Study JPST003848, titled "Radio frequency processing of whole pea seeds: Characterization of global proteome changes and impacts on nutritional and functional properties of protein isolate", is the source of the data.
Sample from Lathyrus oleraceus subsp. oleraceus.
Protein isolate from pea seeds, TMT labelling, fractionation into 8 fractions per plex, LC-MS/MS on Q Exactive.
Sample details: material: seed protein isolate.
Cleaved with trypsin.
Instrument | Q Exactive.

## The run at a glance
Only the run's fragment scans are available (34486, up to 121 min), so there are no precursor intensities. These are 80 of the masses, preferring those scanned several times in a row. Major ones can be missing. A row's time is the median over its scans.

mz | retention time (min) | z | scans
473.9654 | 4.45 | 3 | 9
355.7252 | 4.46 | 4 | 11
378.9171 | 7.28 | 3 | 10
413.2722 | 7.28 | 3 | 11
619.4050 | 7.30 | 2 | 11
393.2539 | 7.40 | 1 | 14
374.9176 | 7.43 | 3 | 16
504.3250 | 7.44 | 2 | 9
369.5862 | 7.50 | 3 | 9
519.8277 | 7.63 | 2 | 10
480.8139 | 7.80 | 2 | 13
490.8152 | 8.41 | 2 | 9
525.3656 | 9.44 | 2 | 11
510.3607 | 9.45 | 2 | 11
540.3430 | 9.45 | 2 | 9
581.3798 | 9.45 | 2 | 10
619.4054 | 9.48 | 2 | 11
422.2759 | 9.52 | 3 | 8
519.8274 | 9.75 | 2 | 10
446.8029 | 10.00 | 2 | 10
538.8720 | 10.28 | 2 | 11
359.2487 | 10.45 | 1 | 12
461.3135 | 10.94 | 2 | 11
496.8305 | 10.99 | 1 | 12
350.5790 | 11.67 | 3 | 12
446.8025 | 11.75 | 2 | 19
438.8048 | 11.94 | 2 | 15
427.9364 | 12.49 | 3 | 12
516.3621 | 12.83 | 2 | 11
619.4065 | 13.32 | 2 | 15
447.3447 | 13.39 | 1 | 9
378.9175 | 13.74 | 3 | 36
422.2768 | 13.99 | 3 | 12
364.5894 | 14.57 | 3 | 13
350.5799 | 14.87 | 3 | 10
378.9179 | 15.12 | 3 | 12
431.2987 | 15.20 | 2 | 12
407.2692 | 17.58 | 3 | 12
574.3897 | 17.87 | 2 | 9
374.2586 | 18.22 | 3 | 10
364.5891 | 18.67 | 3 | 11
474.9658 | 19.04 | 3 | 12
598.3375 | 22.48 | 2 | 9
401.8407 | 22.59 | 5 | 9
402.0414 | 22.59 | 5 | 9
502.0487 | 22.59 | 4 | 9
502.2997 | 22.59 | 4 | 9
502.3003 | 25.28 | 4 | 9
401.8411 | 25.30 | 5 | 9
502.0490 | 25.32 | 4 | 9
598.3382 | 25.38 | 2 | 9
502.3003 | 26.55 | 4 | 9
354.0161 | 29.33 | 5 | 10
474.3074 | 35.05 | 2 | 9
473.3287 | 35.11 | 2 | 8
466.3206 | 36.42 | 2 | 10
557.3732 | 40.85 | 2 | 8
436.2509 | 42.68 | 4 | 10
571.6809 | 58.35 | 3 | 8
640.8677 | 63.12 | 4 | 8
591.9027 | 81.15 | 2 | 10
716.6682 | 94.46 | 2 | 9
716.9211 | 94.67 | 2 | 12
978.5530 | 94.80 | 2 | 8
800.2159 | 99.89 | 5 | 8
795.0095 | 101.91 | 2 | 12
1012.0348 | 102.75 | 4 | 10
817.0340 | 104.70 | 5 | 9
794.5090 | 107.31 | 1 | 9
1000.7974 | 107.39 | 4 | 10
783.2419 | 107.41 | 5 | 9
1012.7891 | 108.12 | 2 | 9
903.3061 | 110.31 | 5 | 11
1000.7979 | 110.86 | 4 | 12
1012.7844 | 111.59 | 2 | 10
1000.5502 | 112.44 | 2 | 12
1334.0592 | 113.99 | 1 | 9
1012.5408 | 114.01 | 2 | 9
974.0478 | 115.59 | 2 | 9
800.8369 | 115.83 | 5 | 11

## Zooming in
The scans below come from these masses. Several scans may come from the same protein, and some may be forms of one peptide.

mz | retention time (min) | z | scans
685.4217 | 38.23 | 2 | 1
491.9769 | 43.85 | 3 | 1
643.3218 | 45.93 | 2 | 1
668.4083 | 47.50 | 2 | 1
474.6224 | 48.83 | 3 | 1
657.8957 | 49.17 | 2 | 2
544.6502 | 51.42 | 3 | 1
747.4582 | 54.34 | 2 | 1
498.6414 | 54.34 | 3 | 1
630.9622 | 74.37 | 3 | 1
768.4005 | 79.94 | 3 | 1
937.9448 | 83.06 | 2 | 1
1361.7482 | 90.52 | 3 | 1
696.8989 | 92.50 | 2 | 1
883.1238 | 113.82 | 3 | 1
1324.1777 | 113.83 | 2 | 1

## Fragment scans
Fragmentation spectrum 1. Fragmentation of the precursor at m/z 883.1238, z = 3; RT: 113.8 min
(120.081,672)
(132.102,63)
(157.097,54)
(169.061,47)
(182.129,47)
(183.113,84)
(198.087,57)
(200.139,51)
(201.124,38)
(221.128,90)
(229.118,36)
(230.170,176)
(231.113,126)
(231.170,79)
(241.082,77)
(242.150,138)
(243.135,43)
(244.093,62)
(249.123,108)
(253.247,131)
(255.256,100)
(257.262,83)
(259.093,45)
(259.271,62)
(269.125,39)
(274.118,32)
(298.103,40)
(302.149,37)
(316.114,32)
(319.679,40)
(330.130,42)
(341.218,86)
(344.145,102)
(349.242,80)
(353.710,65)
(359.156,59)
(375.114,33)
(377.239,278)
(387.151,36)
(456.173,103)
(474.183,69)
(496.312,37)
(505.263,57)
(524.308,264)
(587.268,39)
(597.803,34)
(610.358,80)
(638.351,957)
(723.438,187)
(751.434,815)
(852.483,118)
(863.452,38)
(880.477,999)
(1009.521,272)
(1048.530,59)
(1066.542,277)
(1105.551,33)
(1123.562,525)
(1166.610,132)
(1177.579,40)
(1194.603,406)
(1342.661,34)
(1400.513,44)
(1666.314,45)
Candidate sequences:
  (+229.16)-FFNLEEGGAFTFSGVDDILQVL: 99%
Matched peaks: 132.102: y(1); 231.170: y(2); 377.239: b(1); 524.308: b(2); 638.351: b(3); 751.434: b(4); 880.477: b(5); 1009.521: b(6); 1066.542: b(7); 1123.562: b(8); 1194.603: b(9); 341.218: y(3)-H2O; 863.452: b(5)-NH3; 1048.530: b(7)-H2O; 1105.551: b(8)-H2O; 1177.579: b(9)-NH3; 349.242: a(1); 496.312: a(2); 610.358: a(3); 723.438: a(4); 852.483: a(5); 1166.610: a(9); 157.097: int(GV); 201.124: int(DI-CO); 221.128: int(FT-CO); 229.118: int(DI); 231.113: int(FT-H2O); 241.082: int(EE-H2O); 242.150: int(LQ); 243.135: int(LE); 244.093: int(EGG); 249.123: int(FT); 259.093: int(EE); 298.103: int(EEG-H2O); 316.114: int(EEG); 330.130: int(VDD); 344.145: int(DDI); 359.156: int(SGVD); 387.151: int(GVDD); 120.081: F immonium; 230.170: whole tag

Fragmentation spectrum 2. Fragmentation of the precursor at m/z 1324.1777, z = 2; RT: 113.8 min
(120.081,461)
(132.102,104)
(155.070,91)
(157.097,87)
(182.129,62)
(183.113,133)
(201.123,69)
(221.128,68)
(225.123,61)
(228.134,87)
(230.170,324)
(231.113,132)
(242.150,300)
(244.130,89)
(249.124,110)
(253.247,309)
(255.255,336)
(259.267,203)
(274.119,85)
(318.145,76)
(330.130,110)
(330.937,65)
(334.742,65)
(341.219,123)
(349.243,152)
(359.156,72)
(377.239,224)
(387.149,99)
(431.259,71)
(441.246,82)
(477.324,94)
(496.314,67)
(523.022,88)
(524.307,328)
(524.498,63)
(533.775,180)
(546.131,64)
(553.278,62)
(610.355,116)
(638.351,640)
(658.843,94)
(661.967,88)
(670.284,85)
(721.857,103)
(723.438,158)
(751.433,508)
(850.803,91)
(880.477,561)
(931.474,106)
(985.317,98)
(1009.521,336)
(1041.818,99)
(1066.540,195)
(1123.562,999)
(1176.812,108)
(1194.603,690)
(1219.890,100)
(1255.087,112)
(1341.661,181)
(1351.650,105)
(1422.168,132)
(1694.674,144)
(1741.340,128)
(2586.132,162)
Same neutral mass as scan 1, at another charge and at about the same time. Shared peaks include scan 1's b(3), b(4), b(5), b(6), b(7), b(8), b(9) and y(1).
Candidate sequences:
  (+229.16)-FFNLEEGGAFTFSGVDDILQVL: 99%
Matched peaks: 132.102: y(1); 377.239: b(1); 524.307: b(2); 638.351: b(3); 751.433: b(4); 880.477: b(5); 1009.521: b(6); 1066.540: b(7); 1123.562: b(8); 1194.603: b(9); 1341.661: b(10); 341.219: y(3)-H2O; 349.243: a(1); 496.314: a(2); 610.355: a(3); 723.438: a(4); 157.097: int(GV); 221.128: int(FT-CO); 228.134: int(NL); 231.113: int(FT-H2O); 242.150: int(LQ); 244.130: int(SGV); 249.124: int(FT); 330.130: int(VDD); 359.156: int(SGVD); 387.149: int(GVDD); 120.081: F immonium; 230.170: whole tag

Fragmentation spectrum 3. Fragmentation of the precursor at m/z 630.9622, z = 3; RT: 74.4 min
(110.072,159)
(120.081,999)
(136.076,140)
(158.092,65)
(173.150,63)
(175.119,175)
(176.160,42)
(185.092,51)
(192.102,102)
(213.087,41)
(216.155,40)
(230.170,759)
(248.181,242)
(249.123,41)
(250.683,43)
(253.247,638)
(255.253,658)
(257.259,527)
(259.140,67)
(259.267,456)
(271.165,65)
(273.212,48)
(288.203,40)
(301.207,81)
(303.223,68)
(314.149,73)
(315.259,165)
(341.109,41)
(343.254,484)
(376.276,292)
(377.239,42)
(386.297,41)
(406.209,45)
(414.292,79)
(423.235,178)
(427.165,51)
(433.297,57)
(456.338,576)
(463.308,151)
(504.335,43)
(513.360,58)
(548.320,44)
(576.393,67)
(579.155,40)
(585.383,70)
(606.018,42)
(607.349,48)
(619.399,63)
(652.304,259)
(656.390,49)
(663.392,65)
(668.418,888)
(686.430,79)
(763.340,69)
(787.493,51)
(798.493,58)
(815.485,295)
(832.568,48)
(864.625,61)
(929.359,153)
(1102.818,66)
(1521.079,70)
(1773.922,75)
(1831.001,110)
Candidate sequences:
  [+229.1629]-IIPDFM[+15.9949]C[+45.9877]QGGDFTR: 90%
Matched peaks: 175.119: y(1); 423.235: y(3); 652.304: y(6); 929.359: y(8); 343.254: b(1); 456.338: b(2); 668.418: b(4); 815.485: b(5); 158.092: y(1)-NH3; 259.140: y(2)-NH3; 406.209: y(3)-NH3; 763.340: y(7)-NH3; 315.259: a(1); 787.493: a(5); 185.092: int(PD-CO); 213.087: int(PD); 249.123: int(FT); 120.081: F immonium; 230.170: whole tag

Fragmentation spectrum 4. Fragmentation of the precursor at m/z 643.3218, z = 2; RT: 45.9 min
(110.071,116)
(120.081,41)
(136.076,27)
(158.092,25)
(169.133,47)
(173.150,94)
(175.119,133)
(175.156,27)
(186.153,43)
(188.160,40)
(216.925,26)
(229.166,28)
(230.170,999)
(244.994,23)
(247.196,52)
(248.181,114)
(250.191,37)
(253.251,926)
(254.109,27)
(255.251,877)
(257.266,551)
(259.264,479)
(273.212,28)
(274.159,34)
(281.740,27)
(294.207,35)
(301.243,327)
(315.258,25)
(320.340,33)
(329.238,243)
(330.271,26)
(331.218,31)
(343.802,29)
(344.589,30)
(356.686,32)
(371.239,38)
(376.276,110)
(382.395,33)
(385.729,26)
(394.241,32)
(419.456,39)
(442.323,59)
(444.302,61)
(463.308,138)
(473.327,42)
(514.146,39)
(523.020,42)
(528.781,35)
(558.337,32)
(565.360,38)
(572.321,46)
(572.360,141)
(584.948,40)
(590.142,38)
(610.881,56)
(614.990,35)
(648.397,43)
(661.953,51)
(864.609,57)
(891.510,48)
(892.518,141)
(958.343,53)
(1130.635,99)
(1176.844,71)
Candidate sequences: none found

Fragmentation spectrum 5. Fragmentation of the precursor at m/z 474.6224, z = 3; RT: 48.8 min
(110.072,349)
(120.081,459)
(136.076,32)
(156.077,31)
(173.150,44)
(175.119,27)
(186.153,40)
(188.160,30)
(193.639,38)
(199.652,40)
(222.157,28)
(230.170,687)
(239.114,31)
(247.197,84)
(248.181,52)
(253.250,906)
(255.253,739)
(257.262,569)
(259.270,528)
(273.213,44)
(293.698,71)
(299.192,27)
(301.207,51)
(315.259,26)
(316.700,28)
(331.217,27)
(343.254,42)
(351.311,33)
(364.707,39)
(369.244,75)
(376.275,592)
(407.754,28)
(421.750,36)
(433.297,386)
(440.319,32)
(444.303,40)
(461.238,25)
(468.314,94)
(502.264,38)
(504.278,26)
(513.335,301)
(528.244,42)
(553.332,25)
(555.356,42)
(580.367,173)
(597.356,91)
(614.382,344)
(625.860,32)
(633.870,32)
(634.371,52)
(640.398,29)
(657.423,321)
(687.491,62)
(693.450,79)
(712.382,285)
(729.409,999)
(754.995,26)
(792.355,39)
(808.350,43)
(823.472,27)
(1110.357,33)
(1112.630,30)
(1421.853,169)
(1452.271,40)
Candidate sequences:
  (+229.16)-RVEDLFGK(+229.16): 99%
Matched peaks: 376.275: y(1); 433.297: y(2); 580.367: y(3); 693.450: y(4); 193.639: b(1)^2; 614.382: b(3); 729.409: b(4); 421.750: b(5)^2; 468.314: b(2)-NH3; 597.356: b(3)-NH3; 712.382: b(4)-NH3; 1421.853: precursor; 120.081: F immonium; 230.170: whole tag

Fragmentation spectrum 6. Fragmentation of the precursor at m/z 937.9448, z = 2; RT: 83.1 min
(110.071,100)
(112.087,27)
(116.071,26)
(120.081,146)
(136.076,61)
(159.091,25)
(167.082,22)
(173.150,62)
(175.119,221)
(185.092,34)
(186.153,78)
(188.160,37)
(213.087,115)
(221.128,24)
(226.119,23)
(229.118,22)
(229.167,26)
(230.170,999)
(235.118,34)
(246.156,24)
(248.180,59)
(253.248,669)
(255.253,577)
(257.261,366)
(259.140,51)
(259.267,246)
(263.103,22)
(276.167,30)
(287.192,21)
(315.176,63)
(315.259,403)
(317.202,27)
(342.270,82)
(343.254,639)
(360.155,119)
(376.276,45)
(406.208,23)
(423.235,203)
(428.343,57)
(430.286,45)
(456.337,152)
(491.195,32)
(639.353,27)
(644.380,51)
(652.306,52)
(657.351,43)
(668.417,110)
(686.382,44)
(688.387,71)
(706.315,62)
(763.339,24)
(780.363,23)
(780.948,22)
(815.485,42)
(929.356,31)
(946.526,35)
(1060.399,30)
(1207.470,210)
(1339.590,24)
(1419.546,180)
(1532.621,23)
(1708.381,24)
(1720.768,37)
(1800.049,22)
Against scan 3, the neutral mass is about 15.99 Da lighter. The peaks in common include scan 3's b(1), b(2), b(4), b(5), y(1), y(3), y(6) and y(8).
Candidate sequences:
  [+229.1629]-IIPDFMC[+45.9877]QGGDFTR: 90%
Matched peaks: 175.119: y(1); 276.167: y(2); 423.235: y(3); 652.306: y(6); 780.363: y(7); 929.356: y(8); 1060.399: y(9); 1207.470: y(10); 1419.546: y(12); 1532.621: y(13); 343.254: b(1); 456.337: b(2); 668.417: b(4); 815.485: b(5); 946.526: b(6); 259.140: y(2)-NH3; 406.208: y(3)-NH3; 763.339: y(7)-NH3; 315.259: a(1); 428.343: a(2); 360.155: int(PDF); 491.195: int(PDFM); 112.087: R-NH3 immonium; 120.081: F immonium; 230.170: whole tag

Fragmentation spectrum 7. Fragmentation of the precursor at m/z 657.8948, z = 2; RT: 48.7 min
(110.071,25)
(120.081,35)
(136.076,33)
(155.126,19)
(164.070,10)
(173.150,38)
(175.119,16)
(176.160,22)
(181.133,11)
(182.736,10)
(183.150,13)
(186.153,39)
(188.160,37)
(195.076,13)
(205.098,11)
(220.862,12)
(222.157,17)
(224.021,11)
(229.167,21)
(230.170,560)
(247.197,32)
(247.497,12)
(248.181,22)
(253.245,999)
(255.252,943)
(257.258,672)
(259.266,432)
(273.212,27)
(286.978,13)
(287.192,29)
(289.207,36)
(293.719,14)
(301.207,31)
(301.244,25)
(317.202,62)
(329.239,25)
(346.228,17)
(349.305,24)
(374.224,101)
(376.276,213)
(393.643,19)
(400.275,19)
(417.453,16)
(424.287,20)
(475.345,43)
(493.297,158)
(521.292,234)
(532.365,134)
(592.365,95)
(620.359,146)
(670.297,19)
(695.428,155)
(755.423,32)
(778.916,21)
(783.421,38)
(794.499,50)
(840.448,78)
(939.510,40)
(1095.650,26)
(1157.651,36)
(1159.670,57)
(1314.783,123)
Candidate sequences:
  (+229.16)-SGFVYGVK(+229.16): 99%
Matched peaks: 376.276: y(1); 475.345: y(2); 532.365: y(3); 695.428: y(4); 794.499: y(5); 317.202: b(1); 374.224: b(2); 521.292: b(3); 620.359: b(4); 783.421: b(5); 840.448: b(6); 939.510: b(7); 289.207: a(1); 346.228: a(2); 493.297: a(3); 592.365: a(4); 755.423: a(5); 1314.783: precursor; 120.081: F immonium; 136.076: Y immonium; 230.170: whole tag

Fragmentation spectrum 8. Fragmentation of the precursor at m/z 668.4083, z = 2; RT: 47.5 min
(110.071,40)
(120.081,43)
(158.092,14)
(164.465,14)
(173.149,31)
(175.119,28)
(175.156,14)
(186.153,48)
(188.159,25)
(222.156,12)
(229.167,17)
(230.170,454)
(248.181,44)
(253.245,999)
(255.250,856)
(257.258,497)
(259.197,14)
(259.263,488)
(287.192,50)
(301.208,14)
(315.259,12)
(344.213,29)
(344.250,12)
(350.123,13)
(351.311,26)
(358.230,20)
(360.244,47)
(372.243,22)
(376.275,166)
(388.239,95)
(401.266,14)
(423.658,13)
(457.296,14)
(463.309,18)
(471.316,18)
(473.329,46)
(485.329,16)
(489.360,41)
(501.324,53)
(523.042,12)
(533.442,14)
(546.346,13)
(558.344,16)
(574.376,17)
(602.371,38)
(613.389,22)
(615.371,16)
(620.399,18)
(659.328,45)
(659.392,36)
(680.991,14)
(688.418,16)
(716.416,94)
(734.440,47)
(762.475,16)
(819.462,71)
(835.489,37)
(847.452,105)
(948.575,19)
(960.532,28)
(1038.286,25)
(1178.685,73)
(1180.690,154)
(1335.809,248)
Candidate sequences:
  (+229.16)-GTLTGGMIK(+229.16): 99%
Matched peaks: 376.275: y(1); 489.360: y(2); 620.399: y(3); 734.440: y(5); 835.489: y(6); 948.575: y(7); 287.192: b(1); 388.239: b(2); 501.324: b(3); 602.371: b(4); 659.392: b(5); 716.416: b(6); 847.452: b(7); 960.532: b(8); 259.197: a(1); 360.244: a(2); 473.329: a(3); 574.376: a(4); 688.418: a(6); 819.462: a(7); 1335.809: precursor; 230.170: whole tag

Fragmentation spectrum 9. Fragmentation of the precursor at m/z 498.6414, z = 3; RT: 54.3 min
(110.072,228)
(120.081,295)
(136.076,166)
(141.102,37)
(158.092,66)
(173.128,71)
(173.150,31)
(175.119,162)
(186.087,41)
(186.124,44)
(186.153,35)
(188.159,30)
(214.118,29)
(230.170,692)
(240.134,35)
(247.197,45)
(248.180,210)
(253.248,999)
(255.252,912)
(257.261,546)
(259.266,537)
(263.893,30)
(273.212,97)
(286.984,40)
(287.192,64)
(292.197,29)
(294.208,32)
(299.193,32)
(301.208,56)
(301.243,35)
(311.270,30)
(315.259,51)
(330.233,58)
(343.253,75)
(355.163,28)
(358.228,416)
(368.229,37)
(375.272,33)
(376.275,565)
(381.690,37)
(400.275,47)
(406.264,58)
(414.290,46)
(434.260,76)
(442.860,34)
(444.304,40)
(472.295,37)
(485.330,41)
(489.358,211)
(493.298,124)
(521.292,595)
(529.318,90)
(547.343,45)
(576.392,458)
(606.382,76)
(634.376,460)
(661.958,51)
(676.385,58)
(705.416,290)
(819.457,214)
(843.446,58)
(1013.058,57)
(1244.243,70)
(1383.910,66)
Candidate sequences:
  (+229.16)-QYLANVSLK(+229.16): 99%
Matched peaks: 376.275: y(1); 489.358: y(2); 576.392: y(3); 358.228: b(1); 521.292: b(2); 634.376: b(3); 705.416: b(4); 819.457: b(5); 330.233: a(1); 493.298: a(2); 606.382: a(3); 136.076: Y immonium; 230.170: whole tag

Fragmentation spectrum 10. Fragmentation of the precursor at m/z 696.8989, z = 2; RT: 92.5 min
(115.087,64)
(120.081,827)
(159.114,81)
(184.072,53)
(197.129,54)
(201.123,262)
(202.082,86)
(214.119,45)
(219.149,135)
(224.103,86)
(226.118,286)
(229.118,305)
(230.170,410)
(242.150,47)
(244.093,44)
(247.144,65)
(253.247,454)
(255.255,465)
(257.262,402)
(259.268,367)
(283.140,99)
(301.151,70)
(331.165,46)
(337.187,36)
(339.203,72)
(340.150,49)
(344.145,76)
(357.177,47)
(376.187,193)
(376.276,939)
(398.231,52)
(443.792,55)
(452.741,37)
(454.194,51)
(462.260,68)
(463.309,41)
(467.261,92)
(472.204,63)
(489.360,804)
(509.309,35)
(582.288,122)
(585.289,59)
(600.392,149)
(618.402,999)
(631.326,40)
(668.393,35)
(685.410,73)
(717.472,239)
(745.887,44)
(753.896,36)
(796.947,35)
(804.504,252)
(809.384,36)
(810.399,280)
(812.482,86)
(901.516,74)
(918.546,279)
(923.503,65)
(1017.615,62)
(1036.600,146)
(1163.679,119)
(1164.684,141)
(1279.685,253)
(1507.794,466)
Candidate sequences: unknown

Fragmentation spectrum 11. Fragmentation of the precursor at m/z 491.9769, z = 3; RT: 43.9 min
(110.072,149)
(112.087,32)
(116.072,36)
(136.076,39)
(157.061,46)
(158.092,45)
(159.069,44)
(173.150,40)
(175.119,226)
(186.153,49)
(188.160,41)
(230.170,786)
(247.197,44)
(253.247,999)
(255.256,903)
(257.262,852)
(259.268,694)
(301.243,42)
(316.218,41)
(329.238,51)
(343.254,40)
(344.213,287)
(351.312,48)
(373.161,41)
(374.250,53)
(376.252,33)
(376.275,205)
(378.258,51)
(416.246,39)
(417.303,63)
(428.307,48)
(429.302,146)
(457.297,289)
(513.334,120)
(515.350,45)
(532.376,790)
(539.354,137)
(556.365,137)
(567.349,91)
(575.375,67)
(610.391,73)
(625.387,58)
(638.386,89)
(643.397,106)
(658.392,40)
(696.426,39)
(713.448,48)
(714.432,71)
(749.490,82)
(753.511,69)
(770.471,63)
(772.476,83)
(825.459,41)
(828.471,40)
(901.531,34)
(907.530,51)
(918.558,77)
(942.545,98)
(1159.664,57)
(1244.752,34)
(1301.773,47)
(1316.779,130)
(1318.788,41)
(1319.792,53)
Candidate sequences:
  (+229.16)-NLVSGDLLGK(+229.16): 50%
Matched peaks: 376.275: y(1); 344.213: b(1); 457.297: b(2); 556.365: b(3); 643.397: b(4); 625.387: b(4)-H2O; 316.218: a(1); 429.302: a(2); 230.170: whole tag

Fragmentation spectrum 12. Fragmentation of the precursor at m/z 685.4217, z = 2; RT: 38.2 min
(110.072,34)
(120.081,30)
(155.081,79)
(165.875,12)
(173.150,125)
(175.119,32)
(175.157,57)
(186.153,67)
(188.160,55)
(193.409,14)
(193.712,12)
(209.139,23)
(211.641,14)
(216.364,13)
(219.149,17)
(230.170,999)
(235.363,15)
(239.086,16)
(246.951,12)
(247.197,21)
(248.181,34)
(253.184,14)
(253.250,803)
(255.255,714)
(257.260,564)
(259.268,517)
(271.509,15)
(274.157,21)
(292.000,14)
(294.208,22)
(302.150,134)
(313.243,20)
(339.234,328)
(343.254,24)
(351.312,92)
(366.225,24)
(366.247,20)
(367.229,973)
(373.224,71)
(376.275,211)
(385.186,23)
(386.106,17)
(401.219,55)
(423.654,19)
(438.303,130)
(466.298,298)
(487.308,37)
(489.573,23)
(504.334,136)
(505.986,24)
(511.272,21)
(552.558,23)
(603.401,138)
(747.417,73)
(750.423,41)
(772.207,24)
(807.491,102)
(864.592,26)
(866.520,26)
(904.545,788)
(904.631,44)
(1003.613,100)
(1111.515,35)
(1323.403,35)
Candidate sequences:
  (+229.16)-HVPGFVQK(+229.16): 99%
Matched peaks: 376.275: y(1); 504.334: y(2); 603.401: y(3); 807.491: y(5); 904.545: y(6); 1003.613: y(7); 367.229: b(1); 466.298: b(2); 487.308: y(2)-NH3; 339.234: a(1); 438.303: a(2); 302.150: int(PGF); 401.219: int(VPGF); 110.072: H immonium; 120.081: F immonium; 230.170: whole tag

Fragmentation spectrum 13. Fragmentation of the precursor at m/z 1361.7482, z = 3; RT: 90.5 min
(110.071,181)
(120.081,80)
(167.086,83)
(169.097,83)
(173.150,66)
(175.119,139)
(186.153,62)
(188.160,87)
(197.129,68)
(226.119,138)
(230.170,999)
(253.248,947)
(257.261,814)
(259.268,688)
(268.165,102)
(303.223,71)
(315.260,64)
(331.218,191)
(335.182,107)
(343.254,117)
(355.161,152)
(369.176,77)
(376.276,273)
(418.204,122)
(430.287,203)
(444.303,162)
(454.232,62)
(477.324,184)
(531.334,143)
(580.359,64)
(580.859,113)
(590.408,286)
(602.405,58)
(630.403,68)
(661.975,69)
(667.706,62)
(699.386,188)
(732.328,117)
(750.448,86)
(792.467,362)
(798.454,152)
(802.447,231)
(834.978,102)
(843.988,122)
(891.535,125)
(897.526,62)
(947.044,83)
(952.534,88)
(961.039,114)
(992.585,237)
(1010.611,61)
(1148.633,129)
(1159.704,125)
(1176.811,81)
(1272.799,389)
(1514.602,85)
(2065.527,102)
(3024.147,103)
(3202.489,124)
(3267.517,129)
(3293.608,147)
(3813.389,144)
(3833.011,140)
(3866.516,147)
Candidate sequences:
  (+229.16)-TISVGDK(+229.16)LPESTFSFLDPAGEVQTITVSDLTK(+229.16): 99%
Matched peaks: 376.276: y(1); 477.324: y(2); 590.408: y(3); 792.467: y(5); 891.535: y(6); 992.585: y(7); 331.218: b(1); 444.303: b(2); 531.334: b(3); 630.403: b(4); 802.447: b(6); 1159.704: b(7); 580.359: b(7)^2; 1272.799: b(8); 843.988: b(12)^2; 961.039: b(14)^2; 1148.633: b(17)^2; 834.978: b(12)-H2O^2; 952.534: b(14)-NH3^2; 303.223: a(1); 602.405: a(4); 226.119: int(PAG); 355.161: int(PAGE); 454.232: int(PAGEV); 120.081: F immonium; 230.170: whole tag

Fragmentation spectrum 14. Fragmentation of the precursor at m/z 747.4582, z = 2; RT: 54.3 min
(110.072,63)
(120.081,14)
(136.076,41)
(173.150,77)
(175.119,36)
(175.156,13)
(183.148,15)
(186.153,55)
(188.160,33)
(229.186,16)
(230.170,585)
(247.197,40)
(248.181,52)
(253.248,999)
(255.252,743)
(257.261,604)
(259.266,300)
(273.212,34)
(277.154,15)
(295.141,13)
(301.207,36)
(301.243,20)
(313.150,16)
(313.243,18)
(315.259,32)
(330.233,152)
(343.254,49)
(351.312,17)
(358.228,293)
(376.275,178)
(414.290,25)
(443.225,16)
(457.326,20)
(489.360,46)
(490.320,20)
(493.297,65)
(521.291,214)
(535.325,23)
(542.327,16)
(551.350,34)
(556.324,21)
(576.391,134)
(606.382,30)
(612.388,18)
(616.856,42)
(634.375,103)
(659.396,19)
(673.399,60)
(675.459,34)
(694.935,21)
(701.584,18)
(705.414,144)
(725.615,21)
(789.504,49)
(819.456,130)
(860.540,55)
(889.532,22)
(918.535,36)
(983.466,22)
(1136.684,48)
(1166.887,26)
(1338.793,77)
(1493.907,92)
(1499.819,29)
Same neutral mass as scan 9, in a different charge state and at about the same time. Recurring here: that scan's b(1), b(2), b(3), b(4), b(5), y(1), y(2) and y(3).
Candidate sequences:
  (+229.16)-QYLANVSLK(+229.16): 99%
Matched peaks: 376.275: y(1); 489.360: y(2); 576.391: y(3); 675.459: y(4); 789.504: y(5); 860.540: y(6); 1136.684: y(8); 358.228: b(1); 521.291: b(2); 634.375: b(3); 705.414: b(4); 819.456: b(5); 330.233: a(1); 493.297: a(2); 606.382: a(3); 1493.907: precursor; 136.076: Y immonium; 230.170: whole tag

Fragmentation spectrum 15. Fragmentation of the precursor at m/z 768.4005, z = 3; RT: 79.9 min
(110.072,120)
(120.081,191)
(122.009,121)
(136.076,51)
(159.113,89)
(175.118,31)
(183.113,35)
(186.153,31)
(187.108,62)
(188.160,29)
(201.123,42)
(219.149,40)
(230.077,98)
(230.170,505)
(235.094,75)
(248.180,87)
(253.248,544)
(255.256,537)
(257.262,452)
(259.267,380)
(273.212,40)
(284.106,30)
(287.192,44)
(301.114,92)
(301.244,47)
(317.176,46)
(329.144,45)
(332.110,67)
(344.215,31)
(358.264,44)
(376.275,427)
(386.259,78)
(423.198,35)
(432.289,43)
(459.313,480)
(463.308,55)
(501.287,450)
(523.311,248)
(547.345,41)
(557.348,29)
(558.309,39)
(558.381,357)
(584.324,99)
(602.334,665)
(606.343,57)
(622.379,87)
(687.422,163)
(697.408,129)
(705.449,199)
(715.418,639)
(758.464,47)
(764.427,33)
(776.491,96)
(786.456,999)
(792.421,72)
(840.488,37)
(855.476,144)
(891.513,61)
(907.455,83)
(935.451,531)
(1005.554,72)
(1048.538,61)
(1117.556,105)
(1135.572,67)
Candidate sequences:
  [+229.1629]-GVDTIAC[+45.9877]ISVNDAFVM[+15.9949]K[+229.1629]: 90%
Matched peaks: 376.275: y(1); 523.311: y(2); 622.379: y(3); 840.488: y(5); 287.192: b(1); 386.259: b(2); 501.287: b(3); 602.334: b(4); 715.418: b(5); 786.456: b(6); 935.451: b(7); 1048.538: b(8); 1135.572: b(9); 459.313: y(2)-CH4SO; 558.381: y(3)-CH4SO; 705.449: y(4)-CH4SO; 776.491: y(5)-CH4SO; 891.513: y(6)-CH4SO; 1005.554: y(7)-CH4SO; 584.324: b(4)-H2O; 697.408: b(5)-H2O; 1117.556: b(9)-H2O; 358.264: a(2); 687.422: a(5); 758.464: a(6); 907.455: a(7); 159.113: int(SV-CO); 183.113: int(IS-H2O); 187.108: int(SV); 201.123: int(IS); 230.077: int(ND); 301.114: int(NDA); 329.144: int(VND); 120.081: F immonium; 230.170: whole tag

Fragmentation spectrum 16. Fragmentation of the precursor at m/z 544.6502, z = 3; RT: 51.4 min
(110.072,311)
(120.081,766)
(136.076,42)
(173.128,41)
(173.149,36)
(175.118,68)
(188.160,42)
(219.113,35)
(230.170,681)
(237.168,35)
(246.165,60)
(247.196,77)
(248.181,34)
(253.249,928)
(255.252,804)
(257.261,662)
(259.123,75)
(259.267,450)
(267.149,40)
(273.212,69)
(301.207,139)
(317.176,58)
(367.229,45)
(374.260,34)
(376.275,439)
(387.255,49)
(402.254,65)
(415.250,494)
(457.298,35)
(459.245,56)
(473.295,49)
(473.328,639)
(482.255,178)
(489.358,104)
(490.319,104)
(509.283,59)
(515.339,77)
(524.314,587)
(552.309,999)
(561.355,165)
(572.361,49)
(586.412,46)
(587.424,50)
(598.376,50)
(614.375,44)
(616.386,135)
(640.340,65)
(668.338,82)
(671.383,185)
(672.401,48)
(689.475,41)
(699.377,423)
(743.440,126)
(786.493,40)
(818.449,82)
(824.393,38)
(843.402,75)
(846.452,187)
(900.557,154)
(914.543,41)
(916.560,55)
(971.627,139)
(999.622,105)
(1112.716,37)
Candidate sequences:
  (+229.16)-ANHFFAELPK(+229.16): 99%
Matched peaks: 376.275: y(1); 473.328: y(2); 237.168: y(2)^2; 586.412: y(3); 786.493: y(5); 301.207: b(1); 415.250: b(2); 552.309: b(3); 699.377: b(4); 846.452: b(5); 459.245: b(6)^2; 273.212: a(1); 387.255: a(2); 524.314: a(3); 671.383: a(4); 818.449: a(5); 219.113: int(FA); 110.072: H immonium; 120.081: F immonium; 230.170: whole tag

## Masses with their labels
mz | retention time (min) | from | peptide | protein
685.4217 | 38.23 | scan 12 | (+229.16)-HVPGFVQK(+229.16) | Glutaredoxin-dependent peroxiredoxin (A0A9D5AXF8)
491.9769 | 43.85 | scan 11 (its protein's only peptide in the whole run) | (+229.16)-NLVSGDLLGK(+229.16) (uncertain) | CCHC-type domain-containing protein (A0A9D5BGM9), if the peptide is right (rests on one peptide)
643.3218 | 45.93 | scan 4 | unknown | -
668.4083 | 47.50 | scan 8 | (+229.16)-GTLTGGMIK(+229.16) | Argonaute 1 (A0A9D5BKD1)
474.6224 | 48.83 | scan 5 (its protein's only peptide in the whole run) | (+229.16)-RVEDLFGK(+229.16) | transaldolase (A0A9D5AMD5) (rests on one peptide)
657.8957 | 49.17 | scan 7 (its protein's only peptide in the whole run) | (+229.16)-SGFVYGVK(+229.16) | Dihydroorotase, mitochondrial (A0A9D4VPV0) (rests on one peptide)
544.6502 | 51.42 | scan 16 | (+229.16)-ANHFFAELPK(+229.16) | Argonaute 1 (A0A9D5BKD1)
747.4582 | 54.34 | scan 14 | (+229.16)-QYLANVSLK(+229.16) | Argonaute 1 (A0A9D5BKD1)
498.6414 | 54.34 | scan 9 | (+229.16)-QYLANVSLK(+229.16) | Argonaute 1 (A0A9D5BKD1)
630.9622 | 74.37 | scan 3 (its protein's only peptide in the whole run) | [+229.1629]-IIPDFM[+15.9949]C[+45.9877]QGGDFTR | Peptidyl-prolyl cis-trans isomerase (A0A9D5ATP2) (rests on one peptide)
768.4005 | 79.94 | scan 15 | [+229.1629]-GVDTIAC[+45.9877]ISVNDAFVM[+15.9949]K[+229.1629] | Glutaredoxin-dependent peroxiredoxin (A0A9D5AXF8)
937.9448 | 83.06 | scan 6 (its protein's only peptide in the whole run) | [+229.1629]-IIPDFMC[+45.9877]QGGDFTR | Peptidyl-prolyl cis-trans isomerase (A0A9D5ATP2) (rests on one peptide)
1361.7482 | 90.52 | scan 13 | (+229.16)-TISVGDK(+229.16)LPESTFSFLDPAGEVQTITVSDLTK(+229.16) | Glutaredoxin-dependent peroxiredoxin (A0A9D5AXF8)
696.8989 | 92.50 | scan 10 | unknown | -
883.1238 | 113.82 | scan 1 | (+229.16)-FFNLEEGGAFTFSGVDDILQVL | Glutaredoxin-dependent peroxiredoxin (A0A9D5AXF8)
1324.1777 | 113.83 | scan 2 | (+229.16)-FFNLEEGGAFTFSGVDDILQVL | Glutaredoxin-dependent peroxiredoxin (A0A9D5AXF8)

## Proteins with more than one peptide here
- Scans 1, 2, 12, 13 and 15: 4 peptides of Glutaredoxin-dependent peroxiredoxin (KIW84_031438, A0A9D5AXF8). These scans cover residues 56-87, 108-115, 123-139 and 196-217 of its 217 residues.
- Scans 8, 9, 14 and 16: 3 peptides of Argonaute 1 (KIW84_013449, A0A9D5BKD1). These scans cover residues 253-262, 774-782 and 872-880 of its 1106 residues.